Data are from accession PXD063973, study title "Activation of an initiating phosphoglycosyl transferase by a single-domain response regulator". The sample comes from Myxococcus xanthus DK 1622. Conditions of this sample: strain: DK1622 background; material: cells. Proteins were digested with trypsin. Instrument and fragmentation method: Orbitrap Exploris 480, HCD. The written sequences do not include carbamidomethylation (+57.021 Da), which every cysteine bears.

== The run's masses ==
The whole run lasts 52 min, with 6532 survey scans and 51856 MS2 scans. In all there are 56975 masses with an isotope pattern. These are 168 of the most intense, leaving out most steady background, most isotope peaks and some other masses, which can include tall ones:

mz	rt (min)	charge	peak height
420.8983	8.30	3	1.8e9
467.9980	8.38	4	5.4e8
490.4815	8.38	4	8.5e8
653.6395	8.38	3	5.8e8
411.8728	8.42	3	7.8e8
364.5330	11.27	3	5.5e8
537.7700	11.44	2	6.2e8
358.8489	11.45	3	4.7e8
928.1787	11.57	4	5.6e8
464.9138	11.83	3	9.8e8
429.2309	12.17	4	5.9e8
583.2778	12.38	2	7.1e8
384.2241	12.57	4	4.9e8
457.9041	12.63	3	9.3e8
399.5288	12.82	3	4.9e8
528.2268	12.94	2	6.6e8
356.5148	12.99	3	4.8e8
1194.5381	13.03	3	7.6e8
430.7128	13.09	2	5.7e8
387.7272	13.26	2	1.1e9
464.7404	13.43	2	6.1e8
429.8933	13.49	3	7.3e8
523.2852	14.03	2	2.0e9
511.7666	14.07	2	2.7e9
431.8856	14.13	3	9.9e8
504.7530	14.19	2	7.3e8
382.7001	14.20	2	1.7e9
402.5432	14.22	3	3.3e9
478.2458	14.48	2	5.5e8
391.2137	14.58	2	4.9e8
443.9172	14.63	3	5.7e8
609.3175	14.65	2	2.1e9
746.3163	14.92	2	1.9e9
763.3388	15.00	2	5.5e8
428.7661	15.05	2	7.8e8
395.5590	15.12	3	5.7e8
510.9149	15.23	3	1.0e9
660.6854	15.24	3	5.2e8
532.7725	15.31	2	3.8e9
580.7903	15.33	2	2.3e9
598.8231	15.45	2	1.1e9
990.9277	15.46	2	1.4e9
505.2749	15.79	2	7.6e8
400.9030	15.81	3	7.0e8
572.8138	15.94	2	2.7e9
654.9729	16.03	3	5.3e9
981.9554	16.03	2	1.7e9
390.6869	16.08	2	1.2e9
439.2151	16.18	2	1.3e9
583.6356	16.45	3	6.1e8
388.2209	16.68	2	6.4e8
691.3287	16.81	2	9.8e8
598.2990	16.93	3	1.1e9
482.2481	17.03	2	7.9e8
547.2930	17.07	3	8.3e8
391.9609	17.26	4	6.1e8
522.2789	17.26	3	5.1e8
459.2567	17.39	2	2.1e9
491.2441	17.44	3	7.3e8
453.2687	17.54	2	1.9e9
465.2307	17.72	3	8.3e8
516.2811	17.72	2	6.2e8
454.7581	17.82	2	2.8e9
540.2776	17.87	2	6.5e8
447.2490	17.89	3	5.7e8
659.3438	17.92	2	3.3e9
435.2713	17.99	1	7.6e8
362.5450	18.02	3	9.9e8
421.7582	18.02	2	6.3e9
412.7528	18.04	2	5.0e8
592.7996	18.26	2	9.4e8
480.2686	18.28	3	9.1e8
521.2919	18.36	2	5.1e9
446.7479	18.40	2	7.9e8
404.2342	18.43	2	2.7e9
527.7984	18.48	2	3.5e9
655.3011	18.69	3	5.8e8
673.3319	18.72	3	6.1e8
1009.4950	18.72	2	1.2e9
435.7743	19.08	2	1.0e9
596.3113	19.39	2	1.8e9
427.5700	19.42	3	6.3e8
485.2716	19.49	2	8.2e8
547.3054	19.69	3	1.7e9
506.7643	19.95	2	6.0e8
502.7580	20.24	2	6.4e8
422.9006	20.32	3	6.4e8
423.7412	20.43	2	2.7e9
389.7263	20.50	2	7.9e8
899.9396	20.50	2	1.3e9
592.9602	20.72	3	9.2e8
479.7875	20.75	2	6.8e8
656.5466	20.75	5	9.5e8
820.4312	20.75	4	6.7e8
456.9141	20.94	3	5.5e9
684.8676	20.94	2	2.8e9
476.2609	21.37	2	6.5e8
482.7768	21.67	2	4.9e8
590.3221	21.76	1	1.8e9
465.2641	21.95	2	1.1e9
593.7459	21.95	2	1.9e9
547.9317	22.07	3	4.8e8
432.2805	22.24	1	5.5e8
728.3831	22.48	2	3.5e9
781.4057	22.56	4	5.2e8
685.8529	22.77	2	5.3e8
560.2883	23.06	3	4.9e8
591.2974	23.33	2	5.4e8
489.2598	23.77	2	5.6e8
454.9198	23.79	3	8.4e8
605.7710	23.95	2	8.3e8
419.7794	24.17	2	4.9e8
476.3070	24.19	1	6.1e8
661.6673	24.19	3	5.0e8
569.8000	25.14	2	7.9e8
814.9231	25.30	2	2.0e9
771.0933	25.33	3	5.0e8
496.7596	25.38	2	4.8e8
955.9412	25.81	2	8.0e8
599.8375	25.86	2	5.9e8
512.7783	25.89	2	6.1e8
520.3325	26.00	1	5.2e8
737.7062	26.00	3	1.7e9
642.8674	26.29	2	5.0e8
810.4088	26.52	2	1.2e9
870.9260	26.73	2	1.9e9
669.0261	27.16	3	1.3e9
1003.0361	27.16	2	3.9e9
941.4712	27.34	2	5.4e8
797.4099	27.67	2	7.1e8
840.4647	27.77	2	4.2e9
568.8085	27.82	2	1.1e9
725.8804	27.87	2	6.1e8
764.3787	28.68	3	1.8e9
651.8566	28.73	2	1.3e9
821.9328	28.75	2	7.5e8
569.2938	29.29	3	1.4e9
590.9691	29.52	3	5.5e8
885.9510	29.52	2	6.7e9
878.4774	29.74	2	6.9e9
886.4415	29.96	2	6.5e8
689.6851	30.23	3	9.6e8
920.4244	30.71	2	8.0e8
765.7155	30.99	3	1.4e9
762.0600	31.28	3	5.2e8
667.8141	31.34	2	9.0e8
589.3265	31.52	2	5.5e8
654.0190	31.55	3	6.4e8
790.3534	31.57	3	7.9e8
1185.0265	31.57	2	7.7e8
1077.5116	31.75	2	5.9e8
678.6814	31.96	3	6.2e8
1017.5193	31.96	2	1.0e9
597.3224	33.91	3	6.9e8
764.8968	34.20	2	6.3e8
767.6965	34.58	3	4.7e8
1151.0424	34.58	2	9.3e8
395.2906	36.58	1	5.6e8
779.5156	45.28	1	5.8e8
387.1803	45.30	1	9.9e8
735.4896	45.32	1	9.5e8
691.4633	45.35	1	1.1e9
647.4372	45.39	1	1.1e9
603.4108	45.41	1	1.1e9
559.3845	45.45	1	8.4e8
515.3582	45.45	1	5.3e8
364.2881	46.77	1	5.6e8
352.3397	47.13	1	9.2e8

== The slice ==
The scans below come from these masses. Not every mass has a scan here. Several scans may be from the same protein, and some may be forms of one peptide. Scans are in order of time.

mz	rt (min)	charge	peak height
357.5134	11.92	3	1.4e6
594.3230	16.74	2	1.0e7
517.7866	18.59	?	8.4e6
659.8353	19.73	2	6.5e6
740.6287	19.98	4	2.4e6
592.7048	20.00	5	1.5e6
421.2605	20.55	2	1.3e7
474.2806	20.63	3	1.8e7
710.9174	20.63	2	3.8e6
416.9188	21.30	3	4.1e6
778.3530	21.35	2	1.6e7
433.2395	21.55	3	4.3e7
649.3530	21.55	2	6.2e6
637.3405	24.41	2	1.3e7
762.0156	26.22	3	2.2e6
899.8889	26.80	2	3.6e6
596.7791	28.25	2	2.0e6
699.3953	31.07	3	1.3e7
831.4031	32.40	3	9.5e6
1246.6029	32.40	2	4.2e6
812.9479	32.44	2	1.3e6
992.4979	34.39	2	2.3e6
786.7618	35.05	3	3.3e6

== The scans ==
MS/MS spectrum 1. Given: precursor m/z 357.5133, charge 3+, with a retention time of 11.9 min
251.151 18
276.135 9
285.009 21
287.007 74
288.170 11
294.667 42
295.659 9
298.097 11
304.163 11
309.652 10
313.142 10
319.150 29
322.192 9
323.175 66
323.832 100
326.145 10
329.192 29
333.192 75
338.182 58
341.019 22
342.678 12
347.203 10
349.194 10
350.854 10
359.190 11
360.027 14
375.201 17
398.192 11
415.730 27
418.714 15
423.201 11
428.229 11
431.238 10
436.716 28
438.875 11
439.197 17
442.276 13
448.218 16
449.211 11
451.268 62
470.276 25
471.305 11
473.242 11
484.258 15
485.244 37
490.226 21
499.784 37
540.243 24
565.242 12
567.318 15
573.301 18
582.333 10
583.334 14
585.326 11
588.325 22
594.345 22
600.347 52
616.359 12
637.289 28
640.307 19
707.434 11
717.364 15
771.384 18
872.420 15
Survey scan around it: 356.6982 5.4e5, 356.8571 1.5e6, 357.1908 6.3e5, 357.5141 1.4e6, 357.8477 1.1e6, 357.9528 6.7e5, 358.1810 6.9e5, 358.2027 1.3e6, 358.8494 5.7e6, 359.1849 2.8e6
Ranking: {"TPTSHVDWK": 0.90}
Annotated peaks: 323.832 is y(8)+++; 333.192 is y(2); 342.678 is y(5)++; 436.716 is y(7)++; 448.218 is y(3); 485.244 is y(8)++; 771.384 is y(6); 872.420 is y(7)

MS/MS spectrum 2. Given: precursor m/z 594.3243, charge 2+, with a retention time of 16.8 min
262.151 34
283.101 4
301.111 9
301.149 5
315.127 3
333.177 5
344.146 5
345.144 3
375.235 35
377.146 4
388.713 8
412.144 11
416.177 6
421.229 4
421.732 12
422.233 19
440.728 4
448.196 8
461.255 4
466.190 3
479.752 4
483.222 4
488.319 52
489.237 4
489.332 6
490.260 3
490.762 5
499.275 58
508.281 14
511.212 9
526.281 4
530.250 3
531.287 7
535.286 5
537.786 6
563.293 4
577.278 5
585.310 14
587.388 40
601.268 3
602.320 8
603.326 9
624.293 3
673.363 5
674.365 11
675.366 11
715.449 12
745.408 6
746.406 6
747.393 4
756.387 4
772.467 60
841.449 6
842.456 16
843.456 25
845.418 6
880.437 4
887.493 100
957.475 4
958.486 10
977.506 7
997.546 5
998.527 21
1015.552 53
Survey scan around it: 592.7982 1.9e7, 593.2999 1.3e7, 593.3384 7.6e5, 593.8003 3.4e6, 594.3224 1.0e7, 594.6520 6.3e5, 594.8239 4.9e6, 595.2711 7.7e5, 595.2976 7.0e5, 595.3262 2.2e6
Ranking: {"TAQDGQVLLSR": 0.99}
Annotated peaks: 262.151 is y(2); 301.149 is b(3); 315.127 is internal AQD; 375.235 is y(3); 416.177 is b(4); 488.319 is y(4); 499.275 is y(9)-H2O++; 508.281 is y(9)++; 535.286 is y(10)-NH3++; 587.388 is y(5); 715.449 is y(6); 772.467 is y(7); 887.493 is y(8); 997.546 is y(9)-H2O; 998.527 is y(9)-NH3; 1015.552 is y(9)
Looks chimeric with: DLDPAAAATSPR, charge 2, m/z 592.80; its peaks: 344.146 is b(3); 531.287 is y(5); 673.363 is y(7); 841.449 is y(9)

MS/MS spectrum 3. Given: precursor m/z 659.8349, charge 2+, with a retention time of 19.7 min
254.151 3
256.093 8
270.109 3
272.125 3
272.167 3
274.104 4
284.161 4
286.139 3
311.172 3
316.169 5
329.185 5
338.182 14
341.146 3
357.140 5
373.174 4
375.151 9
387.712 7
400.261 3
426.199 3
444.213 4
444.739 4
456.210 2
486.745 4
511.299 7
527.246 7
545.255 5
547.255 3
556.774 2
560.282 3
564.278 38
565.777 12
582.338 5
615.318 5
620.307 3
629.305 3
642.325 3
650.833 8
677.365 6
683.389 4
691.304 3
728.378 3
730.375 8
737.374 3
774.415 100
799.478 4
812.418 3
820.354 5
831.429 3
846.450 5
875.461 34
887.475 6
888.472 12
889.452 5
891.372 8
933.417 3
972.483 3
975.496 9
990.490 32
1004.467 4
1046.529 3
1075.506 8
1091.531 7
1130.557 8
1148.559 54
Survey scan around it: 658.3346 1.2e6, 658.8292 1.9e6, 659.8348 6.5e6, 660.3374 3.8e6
Ranking: {"AVGTDTPLPEYR": 0.99}
Annotated peaks: 256.093 is internal GTD-H2O; 274.104 is internal GTD; 311.172 is b(4)-H2O; 329.185 is b(4); 338.182 is y(2); 373.174 is internal VGTD; 375.151 is internal GTDT; 387.712 is y(6)++; 426.199 is b(5)-H2O; 444.213 is b(5); 486.745 is y(8)-H2O++; 527.246 is b(6)-H2O; 545.255 is b(6); 547.255 is y(4)-NH3; 564.278 is y(4); 565.777 is y(10)-H2O++; 615.318 is y(11)-H2O++; 650.833 is precursor-H2O++; 677.365 is y(5); 737.374 is b(8)-H2O; 774.415 is y(6); 875.461 is y(7); 972.483 is y(8)-H2O; 990.490 is y(8); 1091.531 is y(9); 1130.557 is y(10)-H2O; 1148.559 is y(10)

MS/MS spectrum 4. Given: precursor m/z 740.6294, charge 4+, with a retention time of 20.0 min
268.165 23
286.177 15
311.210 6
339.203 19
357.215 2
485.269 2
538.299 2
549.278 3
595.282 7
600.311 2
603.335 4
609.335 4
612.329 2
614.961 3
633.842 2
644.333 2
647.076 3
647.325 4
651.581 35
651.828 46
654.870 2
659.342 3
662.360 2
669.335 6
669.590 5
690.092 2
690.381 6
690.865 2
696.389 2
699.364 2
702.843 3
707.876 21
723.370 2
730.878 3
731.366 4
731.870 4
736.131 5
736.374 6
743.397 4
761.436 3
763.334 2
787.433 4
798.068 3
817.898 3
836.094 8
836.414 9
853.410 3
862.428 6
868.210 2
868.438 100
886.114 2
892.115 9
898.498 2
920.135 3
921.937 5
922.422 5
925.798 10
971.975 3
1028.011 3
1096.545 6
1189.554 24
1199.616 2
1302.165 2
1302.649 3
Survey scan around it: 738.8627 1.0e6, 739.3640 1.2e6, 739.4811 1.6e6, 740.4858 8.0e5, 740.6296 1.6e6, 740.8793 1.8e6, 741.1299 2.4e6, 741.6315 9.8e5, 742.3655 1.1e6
Ranking: {"ALTAPGGTVHLVHATESKPSLEEEAQMR": 0.90}
Annotated peaks: 268.165 is b(3)-H2O; 286.177 is b(3); 339.203 is b(4)-H2O; 357.215 is b(4); 549.278 is internal PGGTVH; 595.282 is y(10)++; 614.961 is y(16)+++; 669.335 is y(25)++++; 669.590 is y(25)++++ iso1; 702.843 is y(12)++; 731.366 is y(19)+++; 736.131 is precursor-H2O++++; 736.374 is precursor-NH3++++; 763.334 is y(6); 798.068 is y(21)+++; 817.898 is y(14)++; 836.094 is y(23)+++; 853.410 is y(15)++; 868.438 is y(24)+++; 892.115 is y(25)+++; 921.937 is y(16)++; 925.798 is y(26)+++; 1028.011 is y(18)++; 1096.545 is y(19)++; 1189.554 is y(10); 1302.165 is y(24)++

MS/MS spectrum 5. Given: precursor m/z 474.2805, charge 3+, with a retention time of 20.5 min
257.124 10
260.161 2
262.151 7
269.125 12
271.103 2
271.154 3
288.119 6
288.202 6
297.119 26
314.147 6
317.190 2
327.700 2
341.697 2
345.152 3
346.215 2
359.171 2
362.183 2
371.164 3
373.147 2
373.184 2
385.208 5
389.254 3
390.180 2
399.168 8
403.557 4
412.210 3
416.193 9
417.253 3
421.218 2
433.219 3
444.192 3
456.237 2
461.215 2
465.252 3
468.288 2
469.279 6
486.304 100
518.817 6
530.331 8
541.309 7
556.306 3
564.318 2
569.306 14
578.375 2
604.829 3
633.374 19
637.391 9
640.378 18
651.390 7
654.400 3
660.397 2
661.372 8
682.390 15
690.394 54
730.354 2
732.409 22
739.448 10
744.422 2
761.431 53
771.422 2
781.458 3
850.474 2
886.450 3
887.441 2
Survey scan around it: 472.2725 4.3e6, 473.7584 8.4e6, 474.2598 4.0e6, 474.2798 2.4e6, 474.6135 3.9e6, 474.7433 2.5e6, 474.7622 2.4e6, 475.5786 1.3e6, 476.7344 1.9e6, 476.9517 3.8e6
Ranking: {"TDRPVLVVRPPAT": 0.99}
Annotated peaks: 262.151 is y(5)-H2O++; 341.697 is b(6)++; 373.184 is b(3); 385.208 is y(4); 518.817 is b(9)++; 541.309 is y(5); 569.306 is b(5); 640.378 is y(6); 651.390 is b(12)++; 660.397 is y(12)++; 682.390 is b(6); 739.448 is y(7); 781.458 is b(7)
Looks chimeric with: SEAMIELR, charge 2, m/z 474.75; its peaks: 288.119 is b(3); 288.202 is y(2); 530.331 is y(4); 661.372 is y(5); 732.409 is y(6)

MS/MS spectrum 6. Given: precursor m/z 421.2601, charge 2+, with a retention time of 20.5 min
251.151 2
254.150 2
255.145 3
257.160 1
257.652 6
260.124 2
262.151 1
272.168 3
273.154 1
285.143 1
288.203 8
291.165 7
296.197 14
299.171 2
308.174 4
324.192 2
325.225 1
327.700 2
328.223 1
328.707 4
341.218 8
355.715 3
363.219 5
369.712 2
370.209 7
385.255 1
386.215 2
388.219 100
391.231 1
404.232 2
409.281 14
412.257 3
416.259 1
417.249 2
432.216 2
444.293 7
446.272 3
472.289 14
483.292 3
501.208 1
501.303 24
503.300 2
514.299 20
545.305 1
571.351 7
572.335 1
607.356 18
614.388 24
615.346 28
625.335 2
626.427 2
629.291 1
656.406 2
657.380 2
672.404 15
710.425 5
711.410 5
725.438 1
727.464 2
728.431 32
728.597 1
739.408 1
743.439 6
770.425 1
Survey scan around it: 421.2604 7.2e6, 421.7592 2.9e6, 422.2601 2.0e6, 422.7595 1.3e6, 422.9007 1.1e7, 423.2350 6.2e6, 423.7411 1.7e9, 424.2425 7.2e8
Ranking: {"LNIIPGSK": 0.99}
Annotated peaks: 273.154 is y(3)-H2O; 291.165 is y(3); 324.192 is b(3)-NH3; 341.218 is b(3); 355.715 is y(7)-H2O++; 370.209 is y(4)-H2O; 388.219 is y(4); 412.257 is precursor-H2O++; 483.292 is y(5)-H2O; 501.303 is y(5); 614.388 is y(6); 710.425 is y(7)-H2O; 711.410 is y(7)-NH3; 728.431 is y(7)

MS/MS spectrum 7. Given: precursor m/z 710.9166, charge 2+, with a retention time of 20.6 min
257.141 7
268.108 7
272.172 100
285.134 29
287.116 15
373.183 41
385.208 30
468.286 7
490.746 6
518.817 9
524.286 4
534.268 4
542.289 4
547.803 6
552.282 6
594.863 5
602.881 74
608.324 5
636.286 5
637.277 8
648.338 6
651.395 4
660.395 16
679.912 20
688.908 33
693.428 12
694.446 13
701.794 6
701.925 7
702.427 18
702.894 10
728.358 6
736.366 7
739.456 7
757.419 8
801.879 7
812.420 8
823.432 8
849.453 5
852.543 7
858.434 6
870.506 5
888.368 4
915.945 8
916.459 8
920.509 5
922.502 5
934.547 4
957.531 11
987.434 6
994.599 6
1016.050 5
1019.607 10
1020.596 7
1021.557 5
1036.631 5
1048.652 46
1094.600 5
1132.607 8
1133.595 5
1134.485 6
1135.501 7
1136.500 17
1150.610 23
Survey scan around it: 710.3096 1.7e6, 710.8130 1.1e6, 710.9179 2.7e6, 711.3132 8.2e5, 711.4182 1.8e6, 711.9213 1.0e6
Same neutral mass as scan 5, in a different charge state and at about the same time. Recurring here: scan 5's b(3), b(9)++, b(12)++, y(4), y(7) and y(12)++.
Ranking: {"TDRPVLVVRPPAT": 0.99}
Annotated peaks: 373.183 is b(3); 385.208 is y(4); 518.817 is b(9)++; 524.286 is y(5)-NH3; 552.282 is b(5)-NH3; 602.881 is y(11)++; 651.395 is b(12)++; 660.395 is y(12)++; 739.456 is y(7); 852.543 is y(8); 1019.607 is b(9)-NH3; 1036.631 is b(9); 1048.652 is y(10)

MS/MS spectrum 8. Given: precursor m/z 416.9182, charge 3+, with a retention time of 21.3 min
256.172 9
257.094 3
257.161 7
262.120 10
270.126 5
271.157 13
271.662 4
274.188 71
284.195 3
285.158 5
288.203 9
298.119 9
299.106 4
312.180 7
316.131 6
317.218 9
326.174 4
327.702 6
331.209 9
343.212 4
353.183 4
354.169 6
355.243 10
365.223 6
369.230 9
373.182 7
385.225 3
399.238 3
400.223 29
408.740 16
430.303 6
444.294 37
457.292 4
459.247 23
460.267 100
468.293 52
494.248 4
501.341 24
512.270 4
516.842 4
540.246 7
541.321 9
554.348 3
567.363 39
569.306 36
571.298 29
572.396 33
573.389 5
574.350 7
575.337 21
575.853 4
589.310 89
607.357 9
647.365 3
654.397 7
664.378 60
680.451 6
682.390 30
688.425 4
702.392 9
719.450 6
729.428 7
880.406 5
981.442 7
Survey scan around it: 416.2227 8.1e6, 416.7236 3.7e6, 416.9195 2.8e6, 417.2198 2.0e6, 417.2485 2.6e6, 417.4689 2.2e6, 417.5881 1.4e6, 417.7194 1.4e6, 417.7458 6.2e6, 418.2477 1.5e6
Relative to scan 7, this peptide measures about 172.09 Da lighter. The peaks in common include scan 7's b(3). Moved by the same mass, divided by the ion's charge: that scan's y(7) to 567.363 (y(5) here), y(8) to 680.451 (y(6) here), y(11)++ to 516.842 (y(9)++ here), y(12)++ to 574.350 (y(10)++ here).
Ranking: {"TDRPVLVVRPP": 0.99}
Annotated peaks: 285.158 is b(5)++; 355.243 is internal VVR; 369.230 is y(3); 373.182 is b(3); 468.293 is y(4); 516.842 is y(9)++; 567.363 is y(5); 569.306 is b(5); 574.350 is y(10)++; 654.397 is a(6); 664.378 is b(6)-H2O; 680.451 is y(6); 682.390 is b(6)

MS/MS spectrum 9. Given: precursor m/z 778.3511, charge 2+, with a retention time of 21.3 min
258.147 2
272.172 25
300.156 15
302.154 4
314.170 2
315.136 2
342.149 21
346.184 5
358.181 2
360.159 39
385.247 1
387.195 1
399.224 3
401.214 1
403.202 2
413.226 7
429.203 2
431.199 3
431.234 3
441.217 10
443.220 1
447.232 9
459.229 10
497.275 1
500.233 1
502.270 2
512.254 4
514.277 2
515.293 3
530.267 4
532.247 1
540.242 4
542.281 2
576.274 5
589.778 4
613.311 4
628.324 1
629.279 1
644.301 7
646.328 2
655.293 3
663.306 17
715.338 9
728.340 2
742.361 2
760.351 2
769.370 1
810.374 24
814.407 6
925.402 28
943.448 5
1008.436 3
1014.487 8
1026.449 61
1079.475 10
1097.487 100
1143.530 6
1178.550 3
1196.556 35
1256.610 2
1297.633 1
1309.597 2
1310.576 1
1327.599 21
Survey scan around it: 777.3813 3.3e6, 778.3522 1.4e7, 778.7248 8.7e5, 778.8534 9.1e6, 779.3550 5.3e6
Ranking: {"EVMVATDFSETGNR": 0.90}
Annotated peaks: 302.154 is internal MVA; 342.149 is b(3)-H2O; 346.184 is y(3); 360.159 is b(3); 403.202 is internal MVAT; 431.234 is a(4); 441.217 is b(4)-H2O; 447.232 is y(4); 459.229 is b(4); 502.270 is a(5); 512.254 is b(5)-H2O; 530.267 is b(5); 540.242 is y(10)-H2O++; 576.274 is y(5); 589.778 is y(11)-H2O++; 655.293 is y(12)-H2O++; 663.306 is y(6); 810.374 is y(7); 925.402 is y(8); 1008.436 is y(9)-H2O; 1026.449 is y(9); 1079.475 is y(10)-H2O; 1097.487 is y(10); 1178.550 is y(11)-H2O; 1196.556 is y(11); 1309.597 is y(12)-H2O; 1310.576 is y(12)-NH3; 1327.599 is y(12)

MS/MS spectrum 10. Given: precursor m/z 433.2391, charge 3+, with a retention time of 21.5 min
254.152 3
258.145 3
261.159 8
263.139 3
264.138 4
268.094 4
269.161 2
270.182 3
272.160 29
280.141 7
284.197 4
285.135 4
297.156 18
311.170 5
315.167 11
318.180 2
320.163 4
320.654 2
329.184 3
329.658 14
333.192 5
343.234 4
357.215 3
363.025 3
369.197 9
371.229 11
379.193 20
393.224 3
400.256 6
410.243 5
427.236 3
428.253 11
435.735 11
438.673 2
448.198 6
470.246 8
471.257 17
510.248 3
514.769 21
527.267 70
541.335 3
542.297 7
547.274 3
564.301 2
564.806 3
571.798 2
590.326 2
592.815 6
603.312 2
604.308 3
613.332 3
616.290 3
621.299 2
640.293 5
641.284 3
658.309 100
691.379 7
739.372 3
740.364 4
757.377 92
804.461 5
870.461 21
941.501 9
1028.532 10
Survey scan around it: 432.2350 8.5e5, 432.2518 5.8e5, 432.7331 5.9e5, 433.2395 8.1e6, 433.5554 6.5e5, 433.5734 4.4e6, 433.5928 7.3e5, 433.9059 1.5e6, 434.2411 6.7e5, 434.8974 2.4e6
Ranking: {"LGVSAIVMGTHGR": 0.99}
Annotated peaks: 254.152 is internal SAI-H2O; 258.145 is internal VSA; 264.138 is y(5)++; 270.182 is b(3); 272.160 is internal SAI; 284.197 is internal AIV; 315.167 is internal GVSA; 320.654 is y(6)-H2O++; 329.658 is y(6)++; 357.215 is b(4); 369.197 is y(3); 371.229 is internal VSAI; 379.193 is y(7)++; 400.256 is a(5); 410.243 is b(5)-H2O; 427.236 is precursor-H2O+++; 428.253 is b(5); 435.735 is y(8)++; 470.246 is y(4); 471.257 is y(9)++; 510.248 is y(5)-NH3; 514.769 is y(10)++; 527.267 is y(5); 541.335 is b(6); 564.301 is y(11)++; 564.806 is y(11)++ iso1; 592.815 is y(12)++; 640.293 is y(6)-H2O; 641.284 is y(6)-NH3; 658.309 is y(6); 739.372 is y(7)-H2O; 757.377 is y(7); 870.461 is y(8); 941.501 is y(9); 1028.532 is y(10)

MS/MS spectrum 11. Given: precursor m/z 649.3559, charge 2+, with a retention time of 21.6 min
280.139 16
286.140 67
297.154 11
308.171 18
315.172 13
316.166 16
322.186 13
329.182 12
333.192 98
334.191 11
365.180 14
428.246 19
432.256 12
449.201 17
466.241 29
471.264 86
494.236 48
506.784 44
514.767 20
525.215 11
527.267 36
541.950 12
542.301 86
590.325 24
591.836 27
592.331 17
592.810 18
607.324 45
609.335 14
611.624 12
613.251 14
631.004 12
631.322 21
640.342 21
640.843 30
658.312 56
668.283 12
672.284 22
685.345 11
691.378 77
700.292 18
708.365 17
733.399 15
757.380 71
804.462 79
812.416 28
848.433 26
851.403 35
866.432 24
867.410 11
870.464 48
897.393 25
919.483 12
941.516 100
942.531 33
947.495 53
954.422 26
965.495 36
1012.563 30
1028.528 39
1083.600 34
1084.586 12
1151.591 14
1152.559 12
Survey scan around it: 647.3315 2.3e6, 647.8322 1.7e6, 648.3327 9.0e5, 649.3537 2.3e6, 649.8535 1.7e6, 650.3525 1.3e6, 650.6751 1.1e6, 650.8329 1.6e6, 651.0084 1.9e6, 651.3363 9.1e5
Same neutral mass as scan 10, in a different charge state and at about the same time. The peaks in common include that scan's y(5), y(6), y(7), y(8), y(9), y(10), y(10)++ and y(12)++.
Ranking: {"LGVSAIVMGTHGR": 0.99}
Annotated peaks: 428.246 is b(5); 514.767 is y(10)++; 527.267 is y(5); 592.810 is y(12)++; 640.342 is precursor-H2O++; 640.843 is precursor-NH3++; 658.312 is y(6); 757.380 is y(7); 870.464 is y(8); 941.516 is y(9); 1028.528 is y(10)

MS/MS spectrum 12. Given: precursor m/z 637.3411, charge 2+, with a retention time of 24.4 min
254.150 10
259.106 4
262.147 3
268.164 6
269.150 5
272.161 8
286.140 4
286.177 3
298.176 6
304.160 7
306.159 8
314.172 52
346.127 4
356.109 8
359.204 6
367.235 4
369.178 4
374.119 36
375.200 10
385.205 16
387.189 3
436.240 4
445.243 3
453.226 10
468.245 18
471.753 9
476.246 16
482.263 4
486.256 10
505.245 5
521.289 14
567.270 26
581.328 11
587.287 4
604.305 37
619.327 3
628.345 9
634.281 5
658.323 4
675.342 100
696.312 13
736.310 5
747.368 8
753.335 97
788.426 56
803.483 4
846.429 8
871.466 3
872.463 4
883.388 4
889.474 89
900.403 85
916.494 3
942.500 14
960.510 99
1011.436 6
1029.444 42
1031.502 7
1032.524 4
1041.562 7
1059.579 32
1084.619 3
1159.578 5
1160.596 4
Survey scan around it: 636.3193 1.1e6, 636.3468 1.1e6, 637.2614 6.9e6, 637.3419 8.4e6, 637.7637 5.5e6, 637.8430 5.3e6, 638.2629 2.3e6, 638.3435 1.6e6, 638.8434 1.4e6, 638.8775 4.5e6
Ranking: {"DVVATLAQTAER": 0.99}
Annotated peaks: 254.150 is internal VAT-H2O; 272.161 is internal VAT; 286.177 is a(3); 304.160 is y(2); 314.172 is b(3); 375.200 is y(3); 385.205 is b(4); 436.240 is y(8)-H2O++; 445.243 is y(8)++; 468.245 is b(5)-H2O; 471.753 is y(9)-H2O++; 476.246 is y(4); 486.256 is b(5); 521.289 is y(10)-H2O++; 581.328 is b(6)-H2O; 604.305 is y(5); 675.342 is y(6); 788.426 is y(7); 871.466 is y(8)-H2O; 872.463 is y(8)-H2O iso1; 889.474 is y(8); 942.500 is y(9)-H2O; 960.510 is y(9); 1041.562 is y(10)-H2O; 1059.579 is y(10)
Looks chimeric with: DEEFGENFMR, charge 2, m/z 637.26; its peaks: 306.159 is y(2); 374.119 is b(3); 453.226 is y(3); 567.270 is y(4); 696.312 is y(5); 753.335 is y(6); 900.403 is y(7); 1029.444 is y(8)

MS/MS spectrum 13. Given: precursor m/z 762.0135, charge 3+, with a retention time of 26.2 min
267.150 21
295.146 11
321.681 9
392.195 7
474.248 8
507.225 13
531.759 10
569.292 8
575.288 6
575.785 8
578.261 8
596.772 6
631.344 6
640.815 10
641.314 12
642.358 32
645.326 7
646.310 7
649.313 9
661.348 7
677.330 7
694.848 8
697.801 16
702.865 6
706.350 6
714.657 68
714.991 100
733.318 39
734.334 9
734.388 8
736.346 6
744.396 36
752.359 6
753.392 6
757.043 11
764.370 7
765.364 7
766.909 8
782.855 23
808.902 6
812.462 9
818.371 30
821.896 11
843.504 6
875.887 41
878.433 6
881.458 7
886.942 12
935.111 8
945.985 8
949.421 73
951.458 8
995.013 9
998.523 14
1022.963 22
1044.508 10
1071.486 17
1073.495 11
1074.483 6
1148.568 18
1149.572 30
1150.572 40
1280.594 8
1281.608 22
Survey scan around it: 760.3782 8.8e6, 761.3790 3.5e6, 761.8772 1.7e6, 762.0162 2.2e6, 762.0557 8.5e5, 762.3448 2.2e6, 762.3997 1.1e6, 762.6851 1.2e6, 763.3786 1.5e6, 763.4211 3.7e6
Ranking: {"AAPFFDAVACGDDESARELSR": 0.99}
Annotated peaks: 392.195 is internal PFF; 474.248 is y(8)++; 507.225 is internal PFFD; 531.759 is y(9)++; 578.261 is internal PFFDA; 677.330 is internal PFFDAV; 697.801 is y(12)++; 714.657 is y(19)+++; 714.991 is y(19)+++ iso1; 733.318 is y(13)++; 782.855 is y(14)++; 818.371 is y(15)++; 875.887 is y(16)++; 949.421 is y(17)++; 1022.963 is y(18)++; 1044.508 is y(9)-H2O; 1071.486 is y(19)++

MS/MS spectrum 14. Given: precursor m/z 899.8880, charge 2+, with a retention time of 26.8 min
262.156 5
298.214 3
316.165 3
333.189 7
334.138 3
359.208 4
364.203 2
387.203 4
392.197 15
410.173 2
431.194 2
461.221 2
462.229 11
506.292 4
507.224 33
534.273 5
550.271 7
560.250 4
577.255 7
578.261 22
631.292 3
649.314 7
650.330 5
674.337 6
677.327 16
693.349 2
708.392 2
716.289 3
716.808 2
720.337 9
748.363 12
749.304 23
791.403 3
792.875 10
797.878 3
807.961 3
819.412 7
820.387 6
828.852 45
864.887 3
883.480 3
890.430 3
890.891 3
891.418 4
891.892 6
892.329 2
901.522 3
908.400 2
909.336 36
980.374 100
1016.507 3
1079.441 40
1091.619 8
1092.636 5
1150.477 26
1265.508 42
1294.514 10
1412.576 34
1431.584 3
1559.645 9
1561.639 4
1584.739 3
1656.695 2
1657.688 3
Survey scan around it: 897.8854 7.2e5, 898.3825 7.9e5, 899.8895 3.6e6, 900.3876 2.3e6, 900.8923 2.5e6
Ranking: {"AAPFFDAVACGDDESAR": 0.99}
Annotated peaks: 316.165 is y(3)-NH3; 333.189 is y(3); 334.138 is internal FDA; 359.208 is a(4); 387.203 is b(4); 392.197 is internal PFF; 410.173 is internal FFD; 462.229 is y(4); 507.224 is internal PFFD; 534.273 is b(5); 577.255 is y(5); 578.261 is internal PFFDA; 631.292 is b(6)-H2O; 677.327 is internal PFFDAV; 720.337 is b(7); 749.304 is y(7); 791.403 is a(8); 819.412 is b(8); 828.852 is y(15)++; 890.891 is precursor-H2O++; 909.336 is y(8); 980.374 is y(9); 1079.441 is y(10); 1150.477 is y(11); 1265.508 is y(12); 1412.576 is y(13); 1559.645 is y(14); 1656.695 is y(15); 1657.688 is y(15) iso1

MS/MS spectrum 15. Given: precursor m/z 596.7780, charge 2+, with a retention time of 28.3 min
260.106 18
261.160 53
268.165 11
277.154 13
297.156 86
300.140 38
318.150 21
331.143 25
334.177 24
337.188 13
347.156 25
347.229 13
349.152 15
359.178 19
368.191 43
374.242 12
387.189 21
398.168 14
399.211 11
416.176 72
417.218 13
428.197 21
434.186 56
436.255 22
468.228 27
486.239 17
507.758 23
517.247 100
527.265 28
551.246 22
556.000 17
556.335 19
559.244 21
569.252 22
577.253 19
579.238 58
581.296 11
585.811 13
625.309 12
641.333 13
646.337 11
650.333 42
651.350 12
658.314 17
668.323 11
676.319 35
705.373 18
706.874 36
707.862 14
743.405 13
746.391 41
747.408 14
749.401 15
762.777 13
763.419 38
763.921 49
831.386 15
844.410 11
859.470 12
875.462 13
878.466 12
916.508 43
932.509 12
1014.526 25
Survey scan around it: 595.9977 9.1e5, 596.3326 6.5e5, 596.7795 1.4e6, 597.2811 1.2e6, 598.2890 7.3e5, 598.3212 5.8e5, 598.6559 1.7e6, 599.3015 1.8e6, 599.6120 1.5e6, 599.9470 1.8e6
Ranking: {"MSVVCVPAQAM": 0.99}
Annotated peaks: 300.140 is b(3)-H2O; 318.150 is b(3); 331.143 is y(3)-H2O; 349.152 is y(3); 399.211 is b(4)-H2O; 417.218 is b(4); 517.247 is y(5); 559.244 is b(5)-H2O; 577.253 is b(5); 658.314 is b(6)-H2O; 676.319 is b(6); 844.410 is b(8)

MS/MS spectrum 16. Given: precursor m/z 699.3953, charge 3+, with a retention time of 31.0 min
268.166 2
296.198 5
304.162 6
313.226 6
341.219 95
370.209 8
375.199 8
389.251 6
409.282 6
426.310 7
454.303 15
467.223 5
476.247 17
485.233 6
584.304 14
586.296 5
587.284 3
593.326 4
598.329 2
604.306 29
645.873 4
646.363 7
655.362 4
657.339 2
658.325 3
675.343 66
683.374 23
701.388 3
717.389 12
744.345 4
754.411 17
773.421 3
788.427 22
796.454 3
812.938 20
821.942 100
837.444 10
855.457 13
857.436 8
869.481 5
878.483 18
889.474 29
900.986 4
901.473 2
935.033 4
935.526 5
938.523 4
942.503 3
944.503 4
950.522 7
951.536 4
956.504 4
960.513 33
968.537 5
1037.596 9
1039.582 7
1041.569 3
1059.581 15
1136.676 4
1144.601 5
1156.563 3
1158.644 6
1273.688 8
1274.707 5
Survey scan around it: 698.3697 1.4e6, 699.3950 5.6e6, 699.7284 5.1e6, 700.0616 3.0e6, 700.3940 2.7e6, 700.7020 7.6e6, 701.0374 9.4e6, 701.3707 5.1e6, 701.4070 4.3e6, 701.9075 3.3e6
Against scan 12, the neutral mass is about 822.50 Da heavier. The peaks in common include scan 12's y(3), y(4), y(5), y(6), y(7), y(8), y(9) and y(10). Shifted by that mass: scan 12's b(3) to 1136.676 (b(11) here).
Ranking: {"LNIIPGSKDVVATLAQTAER": 0.99}
Annotated peaks: 268.166 is internal IPG; 304.162 is y(2); 313.226 is a(3); 341.219 is b(3); 370.209 is internal PGSK; 375.199 is y(3); 426.310 is a(4); 454.303 is b(4); 476.247 is y(4); 485.233 is internal PGSKD; 584.304 is internal PGSKDV; 586.296 is y(5)-H2O; 587.284 is y(5)-NH3; 604.306 is y(5); 645.873 is b(13)-H2O++; 646.363 is b(13)-NH3++; 657.339 is y(6)-H2O; 675.343 is y(6); 701.388 is y(13)++; 773.421 is y(15)++; 788.427 is y(7); 812.938 is y(16)-H2O++; 821.942 is y(16)++; 869.481 is y(17)-H2O++; 878.483 is y(17)++; 889.474 is y(8); 935.033 is y(18)++; 938.523 is b(9); 942.503 is y(9)-H2O; 960.513 is y(9); 1037.596 is b(10); 1041.569 is y(10)-H2O; 1059.581 is y(10); 1136.676 is b(11); 1158.644 is y(11); 1273.688 is y(12)

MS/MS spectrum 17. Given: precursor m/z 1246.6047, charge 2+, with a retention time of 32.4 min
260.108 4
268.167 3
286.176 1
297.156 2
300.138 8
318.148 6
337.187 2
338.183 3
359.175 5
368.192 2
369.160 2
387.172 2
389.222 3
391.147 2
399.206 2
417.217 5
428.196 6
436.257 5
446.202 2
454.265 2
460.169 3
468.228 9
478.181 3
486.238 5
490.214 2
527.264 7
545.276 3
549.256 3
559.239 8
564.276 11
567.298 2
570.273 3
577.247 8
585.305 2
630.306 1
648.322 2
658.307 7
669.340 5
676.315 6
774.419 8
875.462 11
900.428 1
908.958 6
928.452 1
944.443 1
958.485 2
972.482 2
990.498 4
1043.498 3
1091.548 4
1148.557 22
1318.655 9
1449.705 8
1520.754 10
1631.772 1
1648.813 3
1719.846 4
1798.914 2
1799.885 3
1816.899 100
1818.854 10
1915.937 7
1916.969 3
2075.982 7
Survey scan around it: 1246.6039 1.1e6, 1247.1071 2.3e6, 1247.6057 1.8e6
Compared with scan 3, this peptide measures about 1173.54 Da heavier. Recurring here: scan 3's y(2), y(4), y(6), y(7), y(8), y(9) and y(10).
Ranking: {"MSVVCVPAQAMAVGTDTPLPEYR": 0.99}
Annotated peaks: 260.108 is internal VC; 268.167 is internal VPA; 286.176 is internal SVV; 297.156 is internal PAQ; 300.138 is b(3)-H2O; 318.148 is b(3); 338.183 is y(2); 359.175 is internal VVC; 368.192 is internal PAQA; 389.222 is a(4); 399.206 is b(4)-H2O; 417.217 is b(4); 428.196 is internal CVPA; 549.256 is a(5); 559.239 is b(5)-H2O; 564.276 is y(4); 570.273 is internal PAQAMA; 577.247 is b(5); 648.322 is a(6); 658.307 is b(6)-H2O; 676.315 is b(6); 774.419 is y(6); 875.462 is y(7); 900.428 is y(17)-NH3++; 908.958 is y(17)++; 958.485 is y(18)++; 972.482 is b(9); 990.498 is y(8); 1043.498 is b(10); 1091.548 is y(9); 1148.557 is y(10); 1318.655 is y(12); 1449.705 is y(13); 1520.754 is y(14); 1631.772 is y(15)-NH3; 1648.813 is y(15); 1719.846 is y(16); 1798.914 is y(17)-H2O; 1799.885 is y(17)-NH3; 1816.899 is y(17); 1915.937 is y(18); 2075.982 is y(19)

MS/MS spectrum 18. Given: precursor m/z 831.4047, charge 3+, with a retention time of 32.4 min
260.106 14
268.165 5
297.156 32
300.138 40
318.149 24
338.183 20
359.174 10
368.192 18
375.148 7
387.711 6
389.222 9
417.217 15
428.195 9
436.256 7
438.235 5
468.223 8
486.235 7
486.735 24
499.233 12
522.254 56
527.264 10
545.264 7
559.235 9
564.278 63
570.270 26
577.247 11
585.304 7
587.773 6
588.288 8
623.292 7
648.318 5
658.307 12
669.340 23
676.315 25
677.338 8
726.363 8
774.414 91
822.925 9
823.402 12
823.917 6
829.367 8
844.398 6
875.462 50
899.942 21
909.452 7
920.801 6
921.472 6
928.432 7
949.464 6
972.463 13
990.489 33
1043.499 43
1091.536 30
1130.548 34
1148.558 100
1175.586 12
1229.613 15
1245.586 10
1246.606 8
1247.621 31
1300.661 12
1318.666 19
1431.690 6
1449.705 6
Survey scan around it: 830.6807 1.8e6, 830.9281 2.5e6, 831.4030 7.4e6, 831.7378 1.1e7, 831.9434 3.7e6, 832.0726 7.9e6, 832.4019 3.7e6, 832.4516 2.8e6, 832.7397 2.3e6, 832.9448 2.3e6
The same neutral mass as scan 17, in a different charge state and at about the same time. Recurring here: that scan's y(4), y(6), y(7), y(8), y(9), y(10), y(12) and y(13).
Ranking: {"MSVVCVPAQAMAVGTDTPLPEYR": 0.99}
Annotated peaks: 260.106 is internal VC; 268.165 is internal VPA; 297.156 is internal PAQ; 300.138 is b(3)-H2O; 318.149 is b(3); 338.183 is y(2); 359.174 is internal VVC; 368.192 is internal PAQA; 387.711 is y(6)++; 389.222 is a(4); 417.217 is b(4); 428.195 is internal CVPA; 438.235 is y(7)++; 499.233 is internal PAQAM; 559.235 is b(5)-H2O; 564.278 is y(4); 570.270 is internal PAQAMA; 577.247 is b(5); 648.318 is a(6); 658.307 is b(6)-H2O; 676.315 is b(6); 774.414 is y(6); 844.398 is b(8); 875.462 is y(7); 899.942 is y(17)-H2O++; 972.463 is b(9); 990.489 is y(8); 1043.499 is b(10); 1091.536 is y(9); 1130.548 is y(10)-H2O; 1148.558 is y(10); 1229.613 is y(11)-H2O; 1245.586 is b(12); 1246.606 is precursor++; 1247.621 is y(11); 1300.661 is y(12)-H2O; 1318.666 is y(12); 1431.690 is y(13)-H2O; 1449.705 is y(13)

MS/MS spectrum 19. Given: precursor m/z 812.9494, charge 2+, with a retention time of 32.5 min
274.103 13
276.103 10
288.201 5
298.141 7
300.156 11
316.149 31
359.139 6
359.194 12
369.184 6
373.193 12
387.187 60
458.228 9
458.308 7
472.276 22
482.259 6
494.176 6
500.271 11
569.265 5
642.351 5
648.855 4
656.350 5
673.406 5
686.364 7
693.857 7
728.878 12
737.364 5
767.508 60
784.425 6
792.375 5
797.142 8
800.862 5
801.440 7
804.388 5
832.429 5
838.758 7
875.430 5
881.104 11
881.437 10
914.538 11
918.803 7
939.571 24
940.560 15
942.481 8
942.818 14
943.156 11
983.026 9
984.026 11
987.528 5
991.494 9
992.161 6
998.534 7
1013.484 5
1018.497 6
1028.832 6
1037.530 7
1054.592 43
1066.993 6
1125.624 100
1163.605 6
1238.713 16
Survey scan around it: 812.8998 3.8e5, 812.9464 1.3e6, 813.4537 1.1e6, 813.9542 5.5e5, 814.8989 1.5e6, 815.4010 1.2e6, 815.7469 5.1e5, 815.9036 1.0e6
Ranking: {"LSDAIADGDPIVAVIR": 0.99}
Annotated peaks: 274.103 is internal SDA; 288.201 is y(2); 298.141 is b(3)-H2O; 300.156 is internal DAI; 316.149 is b(3); 359.194 is a(4); 387.187 is b(4); 458.308 is y(4); 472.276 is a(5); 482.259 is b(5)-H2O; 500.271 is b(5); 767.508 is y(7); 939.571 is y(9); 1054.592 is y(10); 1125.624 is y(11); 1238.713 is y(12)

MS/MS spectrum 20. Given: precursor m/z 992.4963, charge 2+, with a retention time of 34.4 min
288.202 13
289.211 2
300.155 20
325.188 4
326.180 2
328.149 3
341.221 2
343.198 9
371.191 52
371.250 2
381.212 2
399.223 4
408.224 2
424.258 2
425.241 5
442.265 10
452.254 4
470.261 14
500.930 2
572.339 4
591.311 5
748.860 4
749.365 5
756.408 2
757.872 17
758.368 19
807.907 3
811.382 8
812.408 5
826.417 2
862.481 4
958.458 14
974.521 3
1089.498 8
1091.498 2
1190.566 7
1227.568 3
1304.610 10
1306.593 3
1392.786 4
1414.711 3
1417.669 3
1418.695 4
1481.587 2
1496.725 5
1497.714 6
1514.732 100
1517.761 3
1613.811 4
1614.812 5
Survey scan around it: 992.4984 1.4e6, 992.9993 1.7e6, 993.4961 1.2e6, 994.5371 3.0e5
Ranking: no confident match

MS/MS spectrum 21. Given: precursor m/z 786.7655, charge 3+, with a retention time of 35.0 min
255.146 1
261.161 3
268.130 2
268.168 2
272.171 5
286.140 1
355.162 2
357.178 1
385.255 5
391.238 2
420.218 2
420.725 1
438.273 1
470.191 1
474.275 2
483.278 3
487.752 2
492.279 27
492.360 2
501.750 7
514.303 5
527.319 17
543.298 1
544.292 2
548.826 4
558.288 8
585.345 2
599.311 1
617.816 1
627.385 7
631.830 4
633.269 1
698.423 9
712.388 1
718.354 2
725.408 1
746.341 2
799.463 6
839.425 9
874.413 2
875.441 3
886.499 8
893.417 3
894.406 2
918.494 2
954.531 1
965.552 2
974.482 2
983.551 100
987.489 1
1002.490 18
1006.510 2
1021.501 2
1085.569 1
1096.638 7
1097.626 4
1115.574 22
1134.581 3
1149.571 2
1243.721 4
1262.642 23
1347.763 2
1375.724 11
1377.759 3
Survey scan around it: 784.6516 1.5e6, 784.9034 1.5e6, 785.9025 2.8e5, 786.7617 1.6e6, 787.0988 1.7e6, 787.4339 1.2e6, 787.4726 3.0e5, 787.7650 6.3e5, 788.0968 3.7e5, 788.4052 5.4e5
Ranking: {"AGLKPQEDYLFIPSTALELPR": 0.99}
Annotated peaks: 255.146 is y(2)-NH3; 261.161 is internal LF; 268.130 is internal PST-H2O; 272.171 is y(2); 286.140 is internal PST; 355.162 is internal PQE; 357.178 is internal PSTA; 385.255 is y(3); 391.238 is y(7)-H2O++; 420.218 is b(8)++; 470.191 is internal PQED; 483.278 is y(9)-H2O++; 492.279 is y(9)++; 501.750 is b(9)++; 514.303 is y(4); 548.826 is y(10)++; 558.288 is b(10)++; 627.385 is y(5); 631.830 is b(11)++; 698.423 is y(6); 799.463 is y(7); 839.425 is b(8); 886.499 is y(8); 965.552 is y(9)-H2O; 983.551 is y(9); 1002.490 is b(9); 1096.638 is y(10); 1115.574 is b(10); 1243.721 is y(11); 1262.642 is b(11); 1375.724 is b(12)

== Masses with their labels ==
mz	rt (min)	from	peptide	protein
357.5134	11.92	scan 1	TPTSHVDWK	Polyketide synthase type I (Q1D4F0)
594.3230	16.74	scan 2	TAQDGQVLLSR	Uncharacterized protein (Q1CWI1)
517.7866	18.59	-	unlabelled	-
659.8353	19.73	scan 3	AVGTDTPLPEYR	Universal stress family protein (Q1CWE6)
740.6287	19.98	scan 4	ALTAPGGTVHLVHATESKPSLEEEAQMR	Universal stress family protein (Q1CWE6)
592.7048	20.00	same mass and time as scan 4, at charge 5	ALTAPGGTVHLVHATESKPSLEEEAQMR	Universal stress family protein (Q1CWE6)
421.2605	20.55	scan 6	LNIIPGSK	Universal stress family protein (Q1CWE6)
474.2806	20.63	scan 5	TDRPVLVVRPPAT	Universal stress family protein (Q1CWE6)
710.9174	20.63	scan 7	TDRPVLVVRPPAT	Universal stress family protein (Q1CWE6)
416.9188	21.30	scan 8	TDRPVLVVRPP	Universal stress family protein (Q1CWE6)
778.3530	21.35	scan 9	EVMVATDFSETGNR	Universal stress family protein (Q1CWE6)
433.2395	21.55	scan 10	LGVSAIVMGTHGR	Universal stress family protein (Q1CWE6)
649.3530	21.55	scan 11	LGVSAIVMGTHGR	Universal stress family protein (Q1CWE6)
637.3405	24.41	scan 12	DVVATLAQTAER	Universal stress family protein (Q1CWE6)
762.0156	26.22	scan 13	AAPFFDAVACGDDESARELSR	Uncharacterized protein (Q1CWI1)
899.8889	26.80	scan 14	AAPFFDAVACGDDESAR	Uncharacterized protein (Q1CWI1)
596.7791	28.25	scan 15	MSVVCVPAQAM	Universal stress family protein (Q1CWE6)
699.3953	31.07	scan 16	LNIIPGSKDVVATLAQTAER	Universal stress family protein (Q1CWE6)
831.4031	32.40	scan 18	MSVVCVPAQAMAVGTDTPLPEYR	Universal stress family protein (Q1CWE6)
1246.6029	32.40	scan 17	MSVVCVPAQAMAVGTDTPLPEYR	Universal stress family protein (Q1CWE6)
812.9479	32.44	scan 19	LSDAIADGDPIVAVIR	Polyketide synthase type I (Q1D4F0)
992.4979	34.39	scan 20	unlabelled	-
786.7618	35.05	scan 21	AGLKPQEDYLFIPSTALELPR	Uncharacterized protein (Q1CWI1)

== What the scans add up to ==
- Scans 1 and 19: 2 peptides of Polyketide synthase type I (MXAN_4298, Q1D4F0). These scans cover residues 283-298 and 413-421 of its 1853 residues.
- Scans 2, 13, 14 and 21: 4 peptides of Uncharacterized protein (MXAN_7129, Q1CWI1). These scans cover residues 86-106, 137-147 and 223-243 of its 256 residues.
- Scans 3, 4, 5, 6, 7, 8, 9, 10, 11, 12, 15, 16, 17 and 18: 11 peptides of Universal stress family protein (MXAN_7164, Q1CWE6). These scans cover residues 292-328, 335-362, 380-412 and 431-443 of its 443 residues.